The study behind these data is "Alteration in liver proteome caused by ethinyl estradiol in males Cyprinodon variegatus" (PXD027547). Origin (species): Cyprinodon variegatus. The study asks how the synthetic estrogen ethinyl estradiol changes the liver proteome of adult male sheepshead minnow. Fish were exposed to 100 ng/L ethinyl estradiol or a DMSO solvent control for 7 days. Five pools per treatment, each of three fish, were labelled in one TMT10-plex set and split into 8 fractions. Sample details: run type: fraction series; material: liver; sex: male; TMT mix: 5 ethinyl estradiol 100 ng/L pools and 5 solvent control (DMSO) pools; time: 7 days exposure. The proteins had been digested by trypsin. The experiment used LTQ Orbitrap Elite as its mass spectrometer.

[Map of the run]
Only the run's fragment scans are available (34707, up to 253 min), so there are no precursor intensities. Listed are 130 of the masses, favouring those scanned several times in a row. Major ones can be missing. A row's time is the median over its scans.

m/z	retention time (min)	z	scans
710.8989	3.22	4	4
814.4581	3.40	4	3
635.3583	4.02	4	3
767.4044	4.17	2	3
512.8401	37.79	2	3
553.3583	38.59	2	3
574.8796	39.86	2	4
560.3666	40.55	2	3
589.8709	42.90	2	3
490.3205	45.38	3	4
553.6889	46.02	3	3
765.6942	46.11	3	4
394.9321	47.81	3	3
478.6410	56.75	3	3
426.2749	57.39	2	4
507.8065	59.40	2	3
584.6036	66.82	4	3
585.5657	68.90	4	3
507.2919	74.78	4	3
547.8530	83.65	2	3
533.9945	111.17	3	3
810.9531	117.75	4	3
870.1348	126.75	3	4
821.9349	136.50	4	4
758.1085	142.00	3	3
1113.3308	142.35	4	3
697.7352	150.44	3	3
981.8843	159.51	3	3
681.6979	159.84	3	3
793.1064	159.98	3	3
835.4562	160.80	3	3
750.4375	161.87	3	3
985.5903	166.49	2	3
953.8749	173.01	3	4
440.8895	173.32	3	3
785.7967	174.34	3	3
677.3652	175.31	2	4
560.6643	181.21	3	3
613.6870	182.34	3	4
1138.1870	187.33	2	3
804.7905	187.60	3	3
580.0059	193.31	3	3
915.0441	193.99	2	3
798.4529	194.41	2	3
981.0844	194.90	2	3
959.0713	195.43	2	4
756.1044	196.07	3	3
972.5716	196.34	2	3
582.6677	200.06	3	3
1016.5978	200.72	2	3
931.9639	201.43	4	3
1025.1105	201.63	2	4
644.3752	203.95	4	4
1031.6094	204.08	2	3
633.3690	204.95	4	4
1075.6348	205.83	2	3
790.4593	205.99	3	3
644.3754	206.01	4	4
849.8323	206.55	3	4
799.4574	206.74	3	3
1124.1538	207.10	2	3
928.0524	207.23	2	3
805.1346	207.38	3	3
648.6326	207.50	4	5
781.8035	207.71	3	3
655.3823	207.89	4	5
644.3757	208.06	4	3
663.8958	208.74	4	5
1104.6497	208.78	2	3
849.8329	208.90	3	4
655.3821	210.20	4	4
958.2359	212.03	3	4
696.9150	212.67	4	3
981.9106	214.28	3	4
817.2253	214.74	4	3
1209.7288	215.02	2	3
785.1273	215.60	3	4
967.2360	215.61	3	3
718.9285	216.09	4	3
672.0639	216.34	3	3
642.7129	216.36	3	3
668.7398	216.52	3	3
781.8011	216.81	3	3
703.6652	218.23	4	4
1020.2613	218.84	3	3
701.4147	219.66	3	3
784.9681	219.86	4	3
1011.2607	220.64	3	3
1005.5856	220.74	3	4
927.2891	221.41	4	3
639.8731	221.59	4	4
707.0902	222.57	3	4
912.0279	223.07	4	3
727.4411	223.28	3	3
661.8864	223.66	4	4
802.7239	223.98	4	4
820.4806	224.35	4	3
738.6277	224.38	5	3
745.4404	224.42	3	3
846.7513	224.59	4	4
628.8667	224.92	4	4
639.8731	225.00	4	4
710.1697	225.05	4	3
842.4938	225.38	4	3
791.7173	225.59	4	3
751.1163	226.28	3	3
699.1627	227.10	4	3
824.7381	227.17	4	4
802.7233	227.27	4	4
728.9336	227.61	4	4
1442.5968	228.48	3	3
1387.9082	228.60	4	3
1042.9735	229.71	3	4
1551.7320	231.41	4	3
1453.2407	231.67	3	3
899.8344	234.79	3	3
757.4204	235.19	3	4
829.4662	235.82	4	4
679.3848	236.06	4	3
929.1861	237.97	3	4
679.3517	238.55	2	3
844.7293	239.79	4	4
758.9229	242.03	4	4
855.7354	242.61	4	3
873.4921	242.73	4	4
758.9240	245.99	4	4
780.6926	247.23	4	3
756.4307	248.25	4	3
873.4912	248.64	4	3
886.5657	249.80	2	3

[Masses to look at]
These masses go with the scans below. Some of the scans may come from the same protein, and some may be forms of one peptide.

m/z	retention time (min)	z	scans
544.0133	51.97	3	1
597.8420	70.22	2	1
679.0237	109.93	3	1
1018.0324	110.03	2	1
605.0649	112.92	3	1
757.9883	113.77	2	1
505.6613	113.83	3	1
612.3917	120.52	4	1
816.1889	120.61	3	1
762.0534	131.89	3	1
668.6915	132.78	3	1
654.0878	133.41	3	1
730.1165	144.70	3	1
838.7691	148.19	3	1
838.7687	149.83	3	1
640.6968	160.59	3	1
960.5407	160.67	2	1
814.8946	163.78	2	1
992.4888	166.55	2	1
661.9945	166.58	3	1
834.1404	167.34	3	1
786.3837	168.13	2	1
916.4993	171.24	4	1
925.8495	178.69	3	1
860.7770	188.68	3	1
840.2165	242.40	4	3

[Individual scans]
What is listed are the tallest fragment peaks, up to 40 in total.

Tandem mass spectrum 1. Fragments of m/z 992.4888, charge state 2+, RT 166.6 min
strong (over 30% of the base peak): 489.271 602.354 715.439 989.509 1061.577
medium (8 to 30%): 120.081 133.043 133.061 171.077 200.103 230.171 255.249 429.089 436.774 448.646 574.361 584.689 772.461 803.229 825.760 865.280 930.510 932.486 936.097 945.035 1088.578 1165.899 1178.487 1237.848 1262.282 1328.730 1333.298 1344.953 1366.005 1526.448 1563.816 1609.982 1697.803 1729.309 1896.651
Shortlist:
* [TMT6plex]-VC[Carbamidomethyl]LLGC[Carbamidomethyl]GVC[Carbamidomethyl]TGFGAAVN, confident
Protein: Alcohol dehydrogenase 1 (A0A3Q2D7Y6)
Fragment assignments: y1 (133.061), b2 (489.271), b3 (602.354), b4 (715.439), b5 (772.461), b6 (932.486), b7 (989.509), b8 (1088.578), a3 (574.361), GAA internal (200.103), Imm-F (120.081), Imm-C(cam) (133.043), whole tag (230.171)

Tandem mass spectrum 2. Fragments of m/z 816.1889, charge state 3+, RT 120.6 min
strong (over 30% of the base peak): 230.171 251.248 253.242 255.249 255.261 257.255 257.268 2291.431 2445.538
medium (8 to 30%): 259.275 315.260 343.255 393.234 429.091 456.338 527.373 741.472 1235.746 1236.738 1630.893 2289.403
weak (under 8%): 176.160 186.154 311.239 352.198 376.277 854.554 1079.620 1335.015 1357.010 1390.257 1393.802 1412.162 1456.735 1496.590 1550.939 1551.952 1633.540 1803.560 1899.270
Shortlist:
* [TMT6plex]-IIAVDIK[TMT6plex]PEK[TMT6plex]FEK[TMT6plex], probable
Protein: Alcohol dehydrogenase 1 (A0A3Q2D7Y6)
Fragment assignments: y1 (376.277), y6 (1235.746), b1 (343.255), b2 (456.338), b3 (527.373), b5 (741.472), b6 (854.554), a1 (315.260), whole tag (230.171)

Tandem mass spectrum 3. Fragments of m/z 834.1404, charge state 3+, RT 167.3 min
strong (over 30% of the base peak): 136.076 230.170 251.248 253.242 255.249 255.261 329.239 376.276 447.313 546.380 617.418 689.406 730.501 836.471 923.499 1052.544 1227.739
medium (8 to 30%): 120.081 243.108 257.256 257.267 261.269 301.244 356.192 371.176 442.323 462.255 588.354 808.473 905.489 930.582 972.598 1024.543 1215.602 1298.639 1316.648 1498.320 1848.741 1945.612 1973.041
Shortlist:
* [TMT6plex]-LGTSTFSEYTVLNQIAVAK[TMT6plex], confident
Protein: Alcohol dehydrogenase 1 (A0A3Q2D7Y6)
Fragment assignments: y1 (376.276), y2 (447.313), y3 (546.380), y4 (617.418), y5 (730.501), y7 (972.598), b4 (588.354), b5 (689.406), b6 (836.471), b7 (923.499), b8 (1052.544), b9 (1215.602), b10 (1316.648), b7-H2O (905.489), b10-H2O (1298.639), a6 (808.473), a8 (1024.543), NQ internal (243.108), LNQ internal (356.192), Imm-F (120.081), Imm-Y (136.076), whole tag (230.170)

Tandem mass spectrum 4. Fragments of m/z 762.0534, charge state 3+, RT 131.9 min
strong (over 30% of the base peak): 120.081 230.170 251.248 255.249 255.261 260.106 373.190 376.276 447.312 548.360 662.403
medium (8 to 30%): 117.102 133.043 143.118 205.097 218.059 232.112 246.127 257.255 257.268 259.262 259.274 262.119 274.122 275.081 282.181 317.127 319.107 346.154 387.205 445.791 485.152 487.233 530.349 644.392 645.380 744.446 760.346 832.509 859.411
Shortlist:
* VC[Carbamidomethyl]LLGC[Carbamidomethyl]GVC[Carbamidomethyl]TGFGAAVNTAK[TMT6plex], probable
Protein: Alcohol dehydrogenase 1 (A0A3Q2D7Y6)
Fragment assignments: y1 (376.276), y2 (447.312), y3 (548.360), y4 (662.403), y6 (832.509), b2 (260.106), b3 (373.190), b7 (760.346), b8 (859.411), y3-H2O (530.349), y4-H2O (644.392), y4-NH3 (645.380), y5-NH3 (744.446), a2 (232.112), GF internal (205.097), GC[Carbamidomethyl] internal (218.059), C[Carbamidomethyl]L-CO internal (246.127), GFG internal (262.119), C[Carbamidomethyl]L internal (274.122), GC[Carbamidomethyl]G internal (275.081), C[Carbamidomethyl]GV internal (317.127), C[Carbamidomethyl]TG internal (319.107), C[Carbamidomethyl]LL internal (387.205), Imm-F (120.081), Imm-C(cam) (133.043), whole tag (230.170)

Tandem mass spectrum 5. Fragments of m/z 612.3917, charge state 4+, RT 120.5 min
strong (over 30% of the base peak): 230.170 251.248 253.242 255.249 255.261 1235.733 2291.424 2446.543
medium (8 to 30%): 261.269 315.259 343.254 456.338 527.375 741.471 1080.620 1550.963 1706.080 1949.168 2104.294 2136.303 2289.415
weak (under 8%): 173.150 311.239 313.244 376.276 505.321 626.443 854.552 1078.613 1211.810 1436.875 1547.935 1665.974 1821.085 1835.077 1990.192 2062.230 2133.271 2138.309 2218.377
Same neutral mass as scan 2, in a different charge state and at about the same time. Recurring here: scan 2's b1, b2, b3, b5, b6, y1 and y6.
Shortlist:
* [TMT6plex]-IIAVDIK[TMT6plex]PEK[TMT6plex]FEK[TMT6plex], confident
Protein: Alcohol dehydrogenase 1 (A0A3Q2D7Y6)
Fragment assignments: y1 (376.276), y2 (505.321), y6 (1235.733), y8 (1706.080), y12 (2104.294), b1 (343.254), b2 (456.338), b3 (527.375), b4 (626.443), b5 (741.471), b6 (854.552), b7 (1211.810), a1 (315.259), parent (2446.543), whole tag (230.170)

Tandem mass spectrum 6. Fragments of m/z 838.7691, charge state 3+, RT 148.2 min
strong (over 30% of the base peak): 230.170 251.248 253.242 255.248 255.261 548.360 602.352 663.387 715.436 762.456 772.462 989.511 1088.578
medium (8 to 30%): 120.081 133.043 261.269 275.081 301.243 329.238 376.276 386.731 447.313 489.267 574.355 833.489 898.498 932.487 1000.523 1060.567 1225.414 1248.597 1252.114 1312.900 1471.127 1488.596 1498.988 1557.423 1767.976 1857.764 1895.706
Against scan 4, the neutral mass is about 230.15 Da heavier. Shared peaks include that scan's y1, y2 and y3.
Shortlist:
* [TMT6plex]-VC[Carbamidomethyl]LLGC[Carbamidomethyl]GVC[Carbamidomethyl]TGFGAAVN[Deamidated]TAK[TMT6plex], confident
Protein: Alcohol dehydrogenase 1 (A0A3Q2D7Y6)
Fragment assignments: y1 (376.276), y2 (447.313), y3 (548.360), y4 (663.387), y5 (762.456), y6 (833.489), b1 (329.238), b2 (489.267), b3 (602.352), b4 (715.436), b5 (772.462), b6 (932.487), b7 (989.511), b8 (1088.578), b9 (1248.597), a1 (301.243), a3 (574.355), GC[Carbamidomethyl]G internal (275.081), Imm-F (120.081), Imm-C(cam) (133.043), whole tag (230.170)

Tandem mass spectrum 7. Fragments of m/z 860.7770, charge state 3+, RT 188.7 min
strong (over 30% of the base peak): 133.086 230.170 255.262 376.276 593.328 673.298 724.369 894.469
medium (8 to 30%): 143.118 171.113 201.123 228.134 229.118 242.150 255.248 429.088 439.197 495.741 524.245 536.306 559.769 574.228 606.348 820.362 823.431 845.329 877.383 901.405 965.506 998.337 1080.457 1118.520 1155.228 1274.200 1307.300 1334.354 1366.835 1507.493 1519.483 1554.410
Shortlist:
* VEPGSTC[Carbamidomethyl]AVFGLGAVGLAAVMGC[Carbamidomethyl]K[TMT6plex], probable
Protein: Alcohol dehydrogenase 1 (A0A3Q2D7Y6)
Fragment assignments: y1 (376.276), y2 (536.306), y3 (593.328), y4 (724.369), y5 (823.431), y6 (894.469), y7 (965.506), b2 (229.118), b9 (901.405), a2 (201.123), GLG internal (228.134), LGA internal (242.150), PGSTC[Carbamidomethyl]A internal (574.228), whole tag (230.170)

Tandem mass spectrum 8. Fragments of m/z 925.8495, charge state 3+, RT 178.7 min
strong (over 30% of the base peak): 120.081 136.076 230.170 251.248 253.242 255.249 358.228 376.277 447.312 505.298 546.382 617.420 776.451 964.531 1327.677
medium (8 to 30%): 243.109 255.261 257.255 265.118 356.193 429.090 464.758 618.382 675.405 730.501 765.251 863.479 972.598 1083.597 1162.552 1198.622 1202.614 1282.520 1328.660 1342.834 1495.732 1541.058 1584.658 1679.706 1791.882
Relative to scan 3, this peptide measures about 275.13 Da heavier. Recurring here: scan 3's y1, y2, y3, y4, y5 and y7. Moved by the same mass: that scan's b4 to 863.479 (b6 here), b5 to 964.531 (b7 here), b7 to 1198.622 (b9 here), b8 to 1327.677 (b10 here).
Shortlist:
* [TMT6plex]-QFLGTSTFSEYTVLNQIAVAK[TMT6plex], confident
Protein: Alcohol dehydrogenase 1 (A0A3Q2D7Y6)
Fragment assignments: y1 (376.277), y2 (447.312), y3 (546.382), y4 (617.420), y5 (730.501), y7 (972.598), b1 (358.228), b2 (505.298), b3 (618.382), b4 (675.405), b5 (776.451), b6 (863.479), b7 (964.531), b9 (1198.622), b10 (1327.677), NQ internal (243.109), YT internal (265.118), LNQ internal (356.193), Imm-F (120.081), Imm-Y (136.076), whole tag (230.170)

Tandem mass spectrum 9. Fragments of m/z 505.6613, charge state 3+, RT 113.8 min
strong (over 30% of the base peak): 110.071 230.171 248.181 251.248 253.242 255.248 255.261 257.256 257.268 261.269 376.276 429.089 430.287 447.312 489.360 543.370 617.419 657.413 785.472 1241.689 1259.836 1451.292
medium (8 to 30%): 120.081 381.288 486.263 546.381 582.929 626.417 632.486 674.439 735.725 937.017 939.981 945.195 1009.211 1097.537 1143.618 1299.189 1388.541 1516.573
Relative to scan 3, this peptide measures about 985.44 Da lighter. Recurring here: that scan's y1, y2, y3 and y4.
Shortlist:
* [TMT6plex]-TVLNQIAVAK[TMT6plex], confident
Protein: Alcohol dehydrogenase 1 (A0A3Q2D7Y6)
Fragment assignments: y1 (376.276), y2 (447.312), y3 (546.381), y4 (617.419), b2 (430.287), b3 (543.370), b4 (657.413), b5 (785.472), whole tag (230.171)

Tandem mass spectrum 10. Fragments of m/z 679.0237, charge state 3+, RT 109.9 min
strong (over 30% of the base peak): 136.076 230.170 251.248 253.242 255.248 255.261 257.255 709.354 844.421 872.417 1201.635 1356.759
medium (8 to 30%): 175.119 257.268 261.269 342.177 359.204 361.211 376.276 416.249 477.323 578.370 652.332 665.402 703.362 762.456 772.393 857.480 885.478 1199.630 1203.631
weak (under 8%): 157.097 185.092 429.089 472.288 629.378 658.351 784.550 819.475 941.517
Shortlist:
* [TMT6plex]-MFGSGYVSTGGPSTTK[TMT6plex], confident
Protein: phosphoethanolamine N-methyltransferase (A0A3Q2E2D2)
Fragment assignments: y1 (376.276), y2 (477.323), y3 (578.370), y4 (665.402), y5 (762.456), y6 (819.475), b1 (361.211), b4 (652.332), b5 (709.354), b6 (872.417), a6 (844.421), Imm-Y (136.076), whole tag (230.170)

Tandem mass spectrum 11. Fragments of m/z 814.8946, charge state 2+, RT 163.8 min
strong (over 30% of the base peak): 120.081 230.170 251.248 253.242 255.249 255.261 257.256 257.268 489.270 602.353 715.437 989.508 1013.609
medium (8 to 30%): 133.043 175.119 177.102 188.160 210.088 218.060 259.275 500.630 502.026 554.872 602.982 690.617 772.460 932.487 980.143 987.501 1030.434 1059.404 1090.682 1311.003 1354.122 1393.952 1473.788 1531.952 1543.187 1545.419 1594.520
Relative to scan 1, this peptide measures about 355.19 Da lighter. The peaks in common include scan 1's b2, b3, b4, b5, b6 and b7.
Shortlist:
* [TMT6plex]-VC[Carbamidomethyl]LLGC[Carbamidomethyl]GVC[Carbamidomethyl]TGFG, confident
Protein: Alcohol dehydrogenase 1 (A0A3Q2D7Y6)
Fragment assignments: b2 (489.270), b3 (602.353), b4 (715.437), b5 (772.460), b6 (932.487), b7 (989.508), Imm-F (120.081), Imm-C(cam) (133.043), whole tag (230.170)

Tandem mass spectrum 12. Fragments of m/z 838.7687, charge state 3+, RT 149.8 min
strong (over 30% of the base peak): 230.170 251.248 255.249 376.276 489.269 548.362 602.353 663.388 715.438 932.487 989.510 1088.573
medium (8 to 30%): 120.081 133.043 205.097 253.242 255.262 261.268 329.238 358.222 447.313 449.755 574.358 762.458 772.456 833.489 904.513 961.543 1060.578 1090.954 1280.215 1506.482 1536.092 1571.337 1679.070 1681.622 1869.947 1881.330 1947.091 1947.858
The same precursor as scan 6, but 2 min later. Shared peaks include that scan's b7, b8, y1, y2, y3, y4, y5 and y6.
Shortlist:
* [TMT6plex]-VC[Carbamidomethyl]LLGC[Carbamidomethyl]GVC[Carbamidomethyl]TGFGAAVN[Deamidated]TAK[TMT6plex], confident
Protein: Alcohol dehydrogenase 1 (A0A3Q2D7Y6)
Fragment assignments: y1 (376.276), y2 (447.313), y3 (548.362), y4 (663.388), y5 (762.458), y6 (833.489), y8 (961.543), b1 (329.238), b2 (489.269), b3 (602.353), b4 (715.438), b5 (772.456), b6 (932.487), b7 (989.510), b8 (1088.573), a3 (574.358), a8 (1060.578), GF internal (205.097), Imm-F (120.081), Imm-C(cam) (133.043), whole tag (230.170)

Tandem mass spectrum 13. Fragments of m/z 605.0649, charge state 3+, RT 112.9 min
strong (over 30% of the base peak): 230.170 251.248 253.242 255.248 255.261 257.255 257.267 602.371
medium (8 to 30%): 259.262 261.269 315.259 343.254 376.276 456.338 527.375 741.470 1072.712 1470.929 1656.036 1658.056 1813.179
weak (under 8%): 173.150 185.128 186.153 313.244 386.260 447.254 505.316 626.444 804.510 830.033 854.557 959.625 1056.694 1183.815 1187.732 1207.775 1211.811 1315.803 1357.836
Relative to scan 5, this peptide measures about 633.36 Da lighter. Shared peaks include that scan's b2, b3, b4, b5, b6, b7, y1 and y2. Moved by the same mass: that scan's y6 to 602.371 (y3 here), y8 to 1072.712 (y5 here), y12 to 1470.929 (y9 here).
Shortlist:
* [TMT6plex]-IIAVDIK[TMT6plex]PEK[TMT6plex], confident
Protein: Alcohol dehydrogenase 1 (A0A3Q2D7Y6)
Fragment assignments: y1 (376.276), y2 (505.316), y3 (602.371), y4 (959.625), y5 (1072.712), y6 (1187.732), y8 (1357.836), y9 (1470.929), b1 (343.254), b2 (456.338), b3 (527.375), b4 (626.444), b5 (741.470), b6 (854.557), b7 (1211.811), a1 (315.259), a7 (1183.815), parent (1813.179), whole tag (230.170)

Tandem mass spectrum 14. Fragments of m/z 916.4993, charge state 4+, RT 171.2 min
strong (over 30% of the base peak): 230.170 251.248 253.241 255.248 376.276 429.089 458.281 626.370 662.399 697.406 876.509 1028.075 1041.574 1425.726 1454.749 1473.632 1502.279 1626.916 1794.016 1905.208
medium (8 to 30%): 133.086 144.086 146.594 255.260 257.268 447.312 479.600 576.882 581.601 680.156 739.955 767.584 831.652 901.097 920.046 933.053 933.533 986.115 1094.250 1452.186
Compared with scan 4, the neutral mass is about 1378.83 Da heavier. Recurring here: scan 4's y1, y2 and y4.
Shortlist:
* [TMT6plex]-IDPAAPLDK[TMT6plex]VC[Carbamidomethyl]LLGC[Carbamidomethyl]GVC[Carbamidomethyl]TGFGAAVNTAK[TMT6plex], probable
Protein: Alcohol dehydrogenase 1 (A0A3Q2D7Y6)
Fragment assignments: y1 (376.276), y2 (447.312), y4 (662.399), y12 (1425.726), b2 (458.281), b4 (626.370), b5 (697.406), b10^2+ (739.955), b12^2+ (876.509), b13^2+ (933.053), b15^2+ (1041.574), whole tag (230.170)

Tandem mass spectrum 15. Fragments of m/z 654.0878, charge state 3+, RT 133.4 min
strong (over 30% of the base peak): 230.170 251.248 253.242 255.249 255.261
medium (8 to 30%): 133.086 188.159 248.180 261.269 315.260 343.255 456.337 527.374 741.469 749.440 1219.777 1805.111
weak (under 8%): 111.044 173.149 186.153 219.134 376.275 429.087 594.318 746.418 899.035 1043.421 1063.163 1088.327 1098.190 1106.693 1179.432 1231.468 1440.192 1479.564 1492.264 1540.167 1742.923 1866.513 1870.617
Compared with scan 13, this peptide measures about 147.07 Da heavier. Recurring here: that scan's b1, b2, b3 and b5. Moved by the same mass: scan 13's y3 to 749.440 (y4 here), y4 to 1106.693 (y5 here), y5 to 1219.777 (y6 here).
Shortlist:
* [TMT6plex]-IIAVDIK[TMT6plex]PEK[TMT6plex]F, confident
Protein: Alcohol dehydrogenase 1 (A0A3Q2D7Y6)
Fragment assignments: y4 (749.440), y5 (1106.693), y6 (1219.777), b1 (343.255), b2 (456.337), b3 (527.374), b5 (741.469), a1 (315.260), whole tag (230.170)

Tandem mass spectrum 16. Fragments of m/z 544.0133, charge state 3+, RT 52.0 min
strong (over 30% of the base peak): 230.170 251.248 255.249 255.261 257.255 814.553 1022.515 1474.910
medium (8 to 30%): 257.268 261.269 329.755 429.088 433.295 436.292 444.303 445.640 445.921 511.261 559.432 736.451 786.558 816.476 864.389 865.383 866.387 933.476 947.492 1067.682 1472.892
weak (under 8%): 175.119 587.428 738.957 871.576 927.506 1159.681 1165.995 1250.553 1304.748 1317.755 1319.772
Shortlist:
* [TMT6plex]-K[TMT6plex]VQGPQTGK[TMT6plex], probable
Protein: Ribosomal protein S6 kinase beta-2 (A0A3Q2E235)
Fragment assignments: y2 (433.295), y6 (816.476), b1 (587.428), b3 (814.553), b4 (871.576), b4^2+ (436.292), y7-NH3 (927.506), a1 (559.432), a3 (786.558), whole tag (230.170)

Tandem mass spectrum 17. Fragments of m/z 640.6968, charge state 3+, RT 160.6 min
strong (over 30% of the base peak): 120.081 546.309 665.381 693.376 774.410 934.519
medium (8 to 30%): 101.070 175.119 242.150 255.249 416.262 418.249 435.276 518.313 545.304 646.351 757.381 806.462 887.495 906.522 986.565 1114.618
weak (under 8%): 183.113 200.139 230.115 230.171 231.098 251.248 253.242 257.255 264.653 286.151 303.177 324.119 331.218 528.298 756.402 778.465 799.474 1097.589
Shortlist:
* [TMT6plex]-TSQFIQVIQTELQR, confident
Protein: phosphoethanolamine N-methyltransferase (A0A3Q2E2D2)
Fragment assignments: y1 (175.119), y2 (303.177), y3 (416.262), y4 (545.304), y5 (646.351), y6 (774.410), y7 (887.495), y8 (986.565), y9 (1114.618), b1 (331.218), b2 (418.249), b3 (546.309), b4 (693.376), b5 (806.462), b6 (934.519), y2-NH3 (286.151), y6-H2O (756.402), y6-NH3 (757.381), y9-NH3 (1097.589), b3-H2O (528.298), a3 (518.313), a4 (665.381), a5 (778.465), a6 (906.522), QT internal (230.115), TE internal (231.098), IQ internal (242.150), Imm-Q (101.070), Imm-F (120.081), whole tag (230.171)

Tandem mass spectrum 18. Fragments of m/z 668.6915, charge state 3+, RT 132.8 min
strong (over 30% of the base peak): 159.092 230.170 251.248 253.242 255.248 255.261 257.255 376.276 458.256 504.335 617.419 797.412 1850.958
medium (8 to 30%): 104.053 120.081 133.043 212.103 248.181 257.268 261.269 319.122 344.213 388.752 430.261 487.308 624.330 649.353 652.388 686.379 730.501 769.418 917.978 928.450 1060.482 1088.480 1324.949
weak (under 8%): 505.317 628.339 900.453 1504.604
Shortlist:
* [TMT6plex]-NNPNQMC[Carbamidomethyl]WLLQK[TMT6plex], confident
Protein: phosphoethanolamine N-methyltransferase (A0A3Q2E2D2)
Fragment assignments: y1 (376.276), y2 (504.335), y3 (617.419), y4 (730.501), b1 (344.213), b2 (458.256), b5 (797.412), b6 (928.450), b7 (1088.480), y2-NH3 (487.308), a2 (430.261), a5 (769.418), a6 (900.453), a7 (1060.482), NP internal (212.103), Imm-M (104.053), Imm-C(cam) (133.043), Imm-W (159.092), whole tag (230.170)

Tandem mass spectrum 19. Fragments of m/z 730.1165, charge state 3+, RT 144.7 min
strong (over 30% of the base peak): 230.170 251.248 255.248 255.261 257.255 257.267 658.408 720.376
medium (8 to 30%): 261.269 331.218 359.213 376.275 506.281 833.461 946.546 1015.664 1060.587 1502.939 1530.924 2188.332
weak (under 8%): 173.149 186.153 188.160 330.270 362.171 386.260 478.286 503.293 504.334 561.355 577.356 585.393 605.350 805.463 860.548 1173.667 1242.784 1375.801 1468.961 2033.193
Shortlist:
* [TMT6plex]-EFVDLLNLK[TMT6plex]PGQK[TMT6plex], confident
Protein: phosphoethanolamine N-methyltransferase (A0A3Q2E2D2)
Fragment assignments: y1 (376.275), y2 (504.334), y3 (561.355), y4 (658.408), y5 (1015.664), y7 (1242.784), y9 (1468.961), b1 (359.213), b2 (506.281), b3 (605.350), b4 (720.376), b5 (833.461), b6 (946.546), b7 (1060.587), b8 (1173.667), b9 (1530.924), a1 (331.218), a2 (478.286), a3 (577.356), a5 (805.463), a9 (1502.939), parent (2188.332), FVD internal (362.171), NLK[TMT6plex] internal (585.393), whole tag (230.170)

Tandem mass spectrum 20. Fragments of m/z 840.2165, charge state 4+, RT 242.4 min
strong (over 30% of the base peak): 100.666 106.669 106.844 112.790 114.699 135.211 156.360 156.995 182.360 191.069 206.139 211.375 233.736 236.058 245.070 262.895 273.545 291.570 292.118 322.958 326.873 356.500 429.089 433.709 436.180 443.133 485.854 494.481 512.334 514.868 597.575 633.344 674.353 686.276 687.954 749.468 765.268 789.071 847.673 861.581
Shortlist: none found

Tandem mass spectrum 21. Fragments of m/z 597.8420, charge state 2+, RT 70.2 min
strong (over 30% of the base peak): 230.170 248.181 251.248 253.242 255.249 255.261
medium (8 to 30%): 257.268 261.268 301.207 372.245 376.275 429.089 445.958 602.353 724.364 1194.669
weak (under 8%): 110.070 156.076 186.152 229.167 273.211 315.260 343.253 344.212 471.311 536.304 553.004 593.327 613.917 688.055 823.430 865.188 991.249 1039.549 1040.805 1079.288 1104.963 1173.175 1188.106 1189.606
Compared with scan 7, this peptide measures about 1385.64 Da lighter. Shared peaks include that scan's y1, y2, y3, y4 and y5.
Shortlist:
* [TMT6plex]-AAVMGC[Carbamidomethyl]K[TMT6plex], probable
Protein: Alcohol dehydrogenase 1 (A0A3Q2D7Y6)
Fragment assignments: y1 (376.275), y2 (536.304), y3 (593.327), y4 (724.364), y5 (823.430), b1 (301.207), b2 (372.245), b3 (471.311), b4 (602.353), a1 (273.211), parent (1194.669), whole tag (230.170)

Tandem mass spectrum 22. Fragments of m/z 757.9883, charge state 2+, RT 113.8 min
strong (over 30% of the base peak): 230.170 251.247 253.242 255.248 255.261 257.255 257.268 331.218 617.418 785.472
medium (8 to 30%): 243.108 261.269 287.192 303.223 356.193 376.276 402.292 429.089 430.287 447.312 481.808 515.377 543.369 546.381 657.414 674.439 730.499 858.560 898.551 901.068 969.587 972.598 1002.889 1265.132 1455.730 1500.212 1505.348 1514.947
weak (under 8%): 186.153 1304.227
Same neutral mass as scan 9, in a different charge state and at about the same time. The peaks in common include scan 9's b2, b3, b4, b5, y1, y2, y3 and y4.
Shortlist:
* [TMT6plex]-TVLNQIAVAK[TMT6plex], confident
Protein: Alcohol dehydrogenase 1 (A0A3Q2D7Y6)
Fragment assignments: y1 (376.276), y2 (447.312), y3 (546.381), y4 (617.418), y5 (730.499), y6 (858.560), y7 (972.598), b1 (331.218), b2 (430.287), b3 (543.369), b4 (657.414), b5 (785.472), b6 (898.551), b7 (969.587), a1 (303.223), a2 (402.292), a3 (515.377), LNQ internal (356.193), whole tag (230.170)

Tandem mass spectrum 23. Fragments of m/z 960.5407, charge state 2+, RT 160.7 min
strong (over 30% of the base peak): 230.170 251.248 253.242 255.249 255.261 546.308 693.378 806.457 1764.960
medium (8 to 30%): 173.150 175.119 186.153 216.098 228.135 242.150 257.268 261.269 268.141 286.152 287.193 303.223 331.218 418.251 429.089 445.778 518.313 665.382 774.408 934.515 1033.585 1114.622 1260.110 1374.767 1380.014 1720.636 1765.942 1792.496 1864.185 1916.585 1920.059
Same neutral mass as scan 17, in a different charge state and at about the same time. Recurring here: that scan's b2, b3, b4, b5, b6, y1, y6 and y9.
Shortlist:
* [TMT6plex]-TSQFIQVIQTELQR, confident
Protein: phosphoethanolamine N-methyltransferase (A0A3Q2E2D2)
Fragment assignments: y1 (175.119), y6 (774.408), y9 (1114.622), y11 (1374.767), b1 (331.218), b2 (418.251), b3 (546.308), b4 (693.378), b5 (806.457), b6 (934.515), b7 (1033.585), y2-NH3 (286.152), a1 (303.223), a3 (518.313), a4 (665.382), whole tag (230.170)

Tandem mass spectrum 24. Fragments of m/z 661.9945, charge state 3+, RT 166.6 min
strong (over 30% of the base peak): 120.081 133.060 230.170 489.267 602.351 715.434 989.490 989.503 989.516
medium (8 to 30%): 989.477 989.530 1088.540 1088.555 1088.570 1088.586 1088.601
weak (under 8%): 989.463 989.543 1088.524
The same neutral mass as scan 1, in a different charge state and at about the same time. The peaks in common include scan 1's b2, b3, b4, b7, b8 and y1.
Shortlist:
* [TMT6plex]-VC[Carbamidomethyl]LLGC[Carbamidomethyl]GVC[Carbamidomethyl]TGFGAAVN, probable
Protein: Alcohol dehydrogenase 1 (A0A3Q2D7Y6)
Fragment assignments: y1 (133.060), b2 (489.267), b3 (602.351), b4 (715.434), b7 (989.516), b8 (1088.586), Imm-F (120.081), whole tag (230.170)

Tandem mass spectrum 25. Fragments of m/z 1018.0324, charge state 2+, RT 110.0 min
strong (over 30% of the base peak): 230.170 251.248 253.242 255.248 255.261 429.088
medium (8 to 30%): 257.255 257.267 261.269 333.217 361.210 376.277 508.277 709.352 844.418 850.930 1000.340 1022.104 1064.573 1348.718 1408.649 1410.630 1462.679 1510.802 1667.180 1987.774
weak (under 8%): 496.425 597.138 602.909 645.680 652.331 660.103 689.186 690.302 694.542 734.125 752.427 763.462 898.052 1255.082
The same neutral mass as scan 10, at another charge and at about the same time. Recurring here: that scan's b1, b4, b5 and y1.
Shortlist:
* [TMT6plex]-MFGSGYVSTGGPSTTK[TMT6plex], probable
Protein: phosphoethanolamine N-methyltransferase (A0A3Q2E2D2)
Fragment assignments: y1 (376.277), y9 (1064.573), b1 (361.210), b2 (508.277), b4 (652.331), b5 (709.352), a1 (333.217), whole tag (230.170)

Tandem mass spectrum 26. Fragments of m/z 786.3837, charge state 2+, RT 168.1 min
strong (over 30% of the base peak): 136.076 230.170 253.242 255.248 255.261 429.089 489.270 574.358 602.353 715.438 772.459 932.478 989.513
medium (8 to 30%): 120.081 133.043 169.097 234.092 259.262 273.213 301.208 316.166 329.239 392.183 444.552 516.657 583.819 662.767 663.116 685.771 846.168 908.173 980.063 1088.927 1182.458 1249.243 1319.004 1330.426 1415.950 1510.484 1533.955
Relative to scan 11, the neutral mass is about 57.02 Da lighter. The peaks in common include scan 11's b2, b3, b4, b5 and b7.
Shortlist:
* [TMT6plex]-VC[Carbamidomethyl]LLGC[Carbamidomethyl]GVC[Carbamidomethyl]TGF, confident
Protein: Alcohol dehydrogenase 1 (A0A3Q2D7Y6)
Fragment assignments: b1 (329.239), b2 (489.270), b3 (602.353), b4 (715.438), b5 (772.459), b7 (989.513), a3 (574.358), Imm-F (120.081), Imm-C(cam) (133.043), whole tag (230.170)

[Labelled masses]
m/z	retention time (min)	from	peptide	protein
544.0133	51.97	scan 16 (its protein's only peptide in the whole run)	[TMT6plex]-K[TMT6plex]VQGPQTGK[TMT6plex]	Ribosomal protein S6 kinase beta-2 (A0A3Q2E235) (rests on one peptide)
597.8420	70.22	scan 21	[TMT6plex]-AAVMGC[Carbamidomethyl]K[TMT6plex]	Alcohol dehydrogenase 1 (A0A3Q2D7Y6)
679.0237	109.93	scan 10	[TMT6plex]-MFGSGYVSTGGPSTTK[TMT6plex]	phosphoethanolamine N-methyltransferase (A0A3Q2E2D2)
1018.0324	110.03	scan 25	[TMT6plex]-MFGSGYVSTGGPSTTK[TMT6plex]	phosphoethanolamine N-methyltransferase (A0A3Q2E2D2)
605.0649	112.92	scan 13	[TMT6plex]-IIAVDIK[TMT6plex]PEK[TMT6plex]	Alcohol dehydrogenase 1 (A0A3Q2D7Y6)
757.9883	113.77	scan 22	[TMT6plex]-TVLNQIAVAK[TMT6plex]	Alcohol dehydrogenase 1 (A0A3Q2D7Y6)
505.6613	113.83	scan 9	[TMT6plex]-TVLNQIAVAK[TMT6plex]	Alcohol dehydrogenase 1 (A0A3Q2D7Y6)
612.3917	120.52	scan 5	[TMT6plex]-IIAVDIK[TMT6plex]PEK[TMT6plex]FEK[TMT6plex]	Alcohol dehydrogenase 1 (A0A3Q2D7Y6)
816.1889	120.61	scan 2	[TMT6plex]-IIAVDIK[TMT6plex]PEK[TMT6plex]FEK[TMT6plex]	Alcohol dehydrogenase 1 (A0A3Q2D7Y6)
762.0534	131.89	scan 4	VC[Carbamidomethyl]LLGC[Carbamidomethyl]GVC[Carbamidomethyl]TGFGAAVNTAK[TMT6plex]	Alcohol dehydrogenase 1 (A0A3Q2D7Y6)
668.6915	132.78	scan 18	[TMT6plex]-NNPNQMC[Carbamidomethyl]WLLQK[TMT6plex]	phosphoethanolamine N-methyltransferase (A0A3Q2E2D2)
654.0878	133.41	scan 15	[TMT6plex]-IIAVDIK[TMT6plex]PEK[TMT6plex]F	Alcohol dehydrogenase 1 (A0A3Q2D7Y6)
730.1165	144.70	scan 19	[TMT6plex]-EFVDLLNLK[TMT6plex]PGQK[TMT6plex]	phosphoethanolamine N-methyltransferase (A0A3Q2E2D2)
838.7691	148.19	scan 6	[TMT6plex]-VC[Carbamidomethyl]LLGC[Carbamidomethyl]GVC[Carbamidomethyl]TGFGAAVN[Deamidated]TAK[TMT6plex]	Alcohol dehydrogenase 1 (A0A3Q2D7Y6)
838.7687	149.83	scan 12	[TMT6plex]-VC[Carbamidomethyl]LLGC[Carbamidomethyl]GVC[Carbamidomethyl]TGFGAAVN[Deamidated]TAK[TMT6plex]	Alcohol dehydrogenase 1 (A0A3Q2D7Y6)
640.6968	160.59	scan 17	[TMT6plex]-TSQFIQVIQTELQR	phosphoethanolamine N-methyltransferase (A0A3Q2E2D2)
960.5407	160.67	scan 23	[TMT6plex]-TSQFIQVIQTELQR	phosphoethanolamine N-methyltransferase (A0A3Q2E2D2)
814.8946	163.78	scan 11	[TMT6plex]-VC[Carbamidomethyl]LLGC[Carbamidomethyl]GVC[Carbamidomethyl]TGFG	Alcohol dehydrogenase 1 (A0A3Q2D7Y6)
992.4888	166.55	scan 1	[TMT6plex]-VC[Carbamidomethyl]LLGC[Carbamidomethyl]GVC[Carbamidomethyl]TGFGAAVN	Alcohol dehydrogenase 1 (A0A3Q2D7Y6)
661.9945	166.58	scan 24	[TMT6plex]-VC[Carbamidomethyl]LLGC[Carbamidomethyl]GVC[Carbamidomethyl]TGFGAAVN	Alcohol dehydrogenase 1 (A0A3Q2D7Y6)
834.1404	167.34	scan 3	[TMT6plex]-LGTSTFSEYTVLNQIAVAK[TMT6plex]	Alcohol dehydrogenase 1 (A0A3Q2D7Y6)
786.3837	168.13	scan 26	[TMT6plex]-VC[Carbamidomethyl]LLGC[Carbamidomethyl]GVC[Carbamidomethyl]TGF	Alcohol dehydrogenase 1 (A0A3Q2D7Y6)
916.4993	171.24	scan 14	[TMT6plex]-IDPAAPLDK[TMT6plex]VC[Carbamidomethyl]LLGC[Carbamidomethyl]GVC[Carbamidomethyl]TGFGAAVNTAK[TMT6plex]	Alcohol dehydrogenase 1 (A0A3Q2D7Y6)
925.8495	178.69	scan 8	[TMT6plex]-QFLGTSTFSEYTVLNQIAVAK[TMT6plex]	Alcohol dehydrogenase 1 (A0A3Q2D7Y6)
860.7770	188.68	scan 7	VEPGSTC[Carbamidomethyl]AVFGLGAVGLAAVMGC[Carbamidomethyl]K[TMT6plex]	Alcohol dehydrogenase 1 (A0A3Q2D7Y6)
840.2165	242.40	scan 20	not assigned	-

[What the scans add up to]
- Scans 1, 2, 3, 4, 5, 6, 7, 8, 9, 11, 12, 13, 14, 15, 21, 22, 24 and 26: 13 peptides of Alcohol dehydrogenase 1 (A0A3Q2D7Y6). These scans cover residues 141-214 and 221-233 of its 378 residues.
- Scans 10, 17, 18, 19, 23 and 25: 4 peptides of phosphoethanolamine N-methyltransferase (A0A3Q2E2D2). These scans cover residues 212-223, 257-285 and 433-446 of its 492 residues.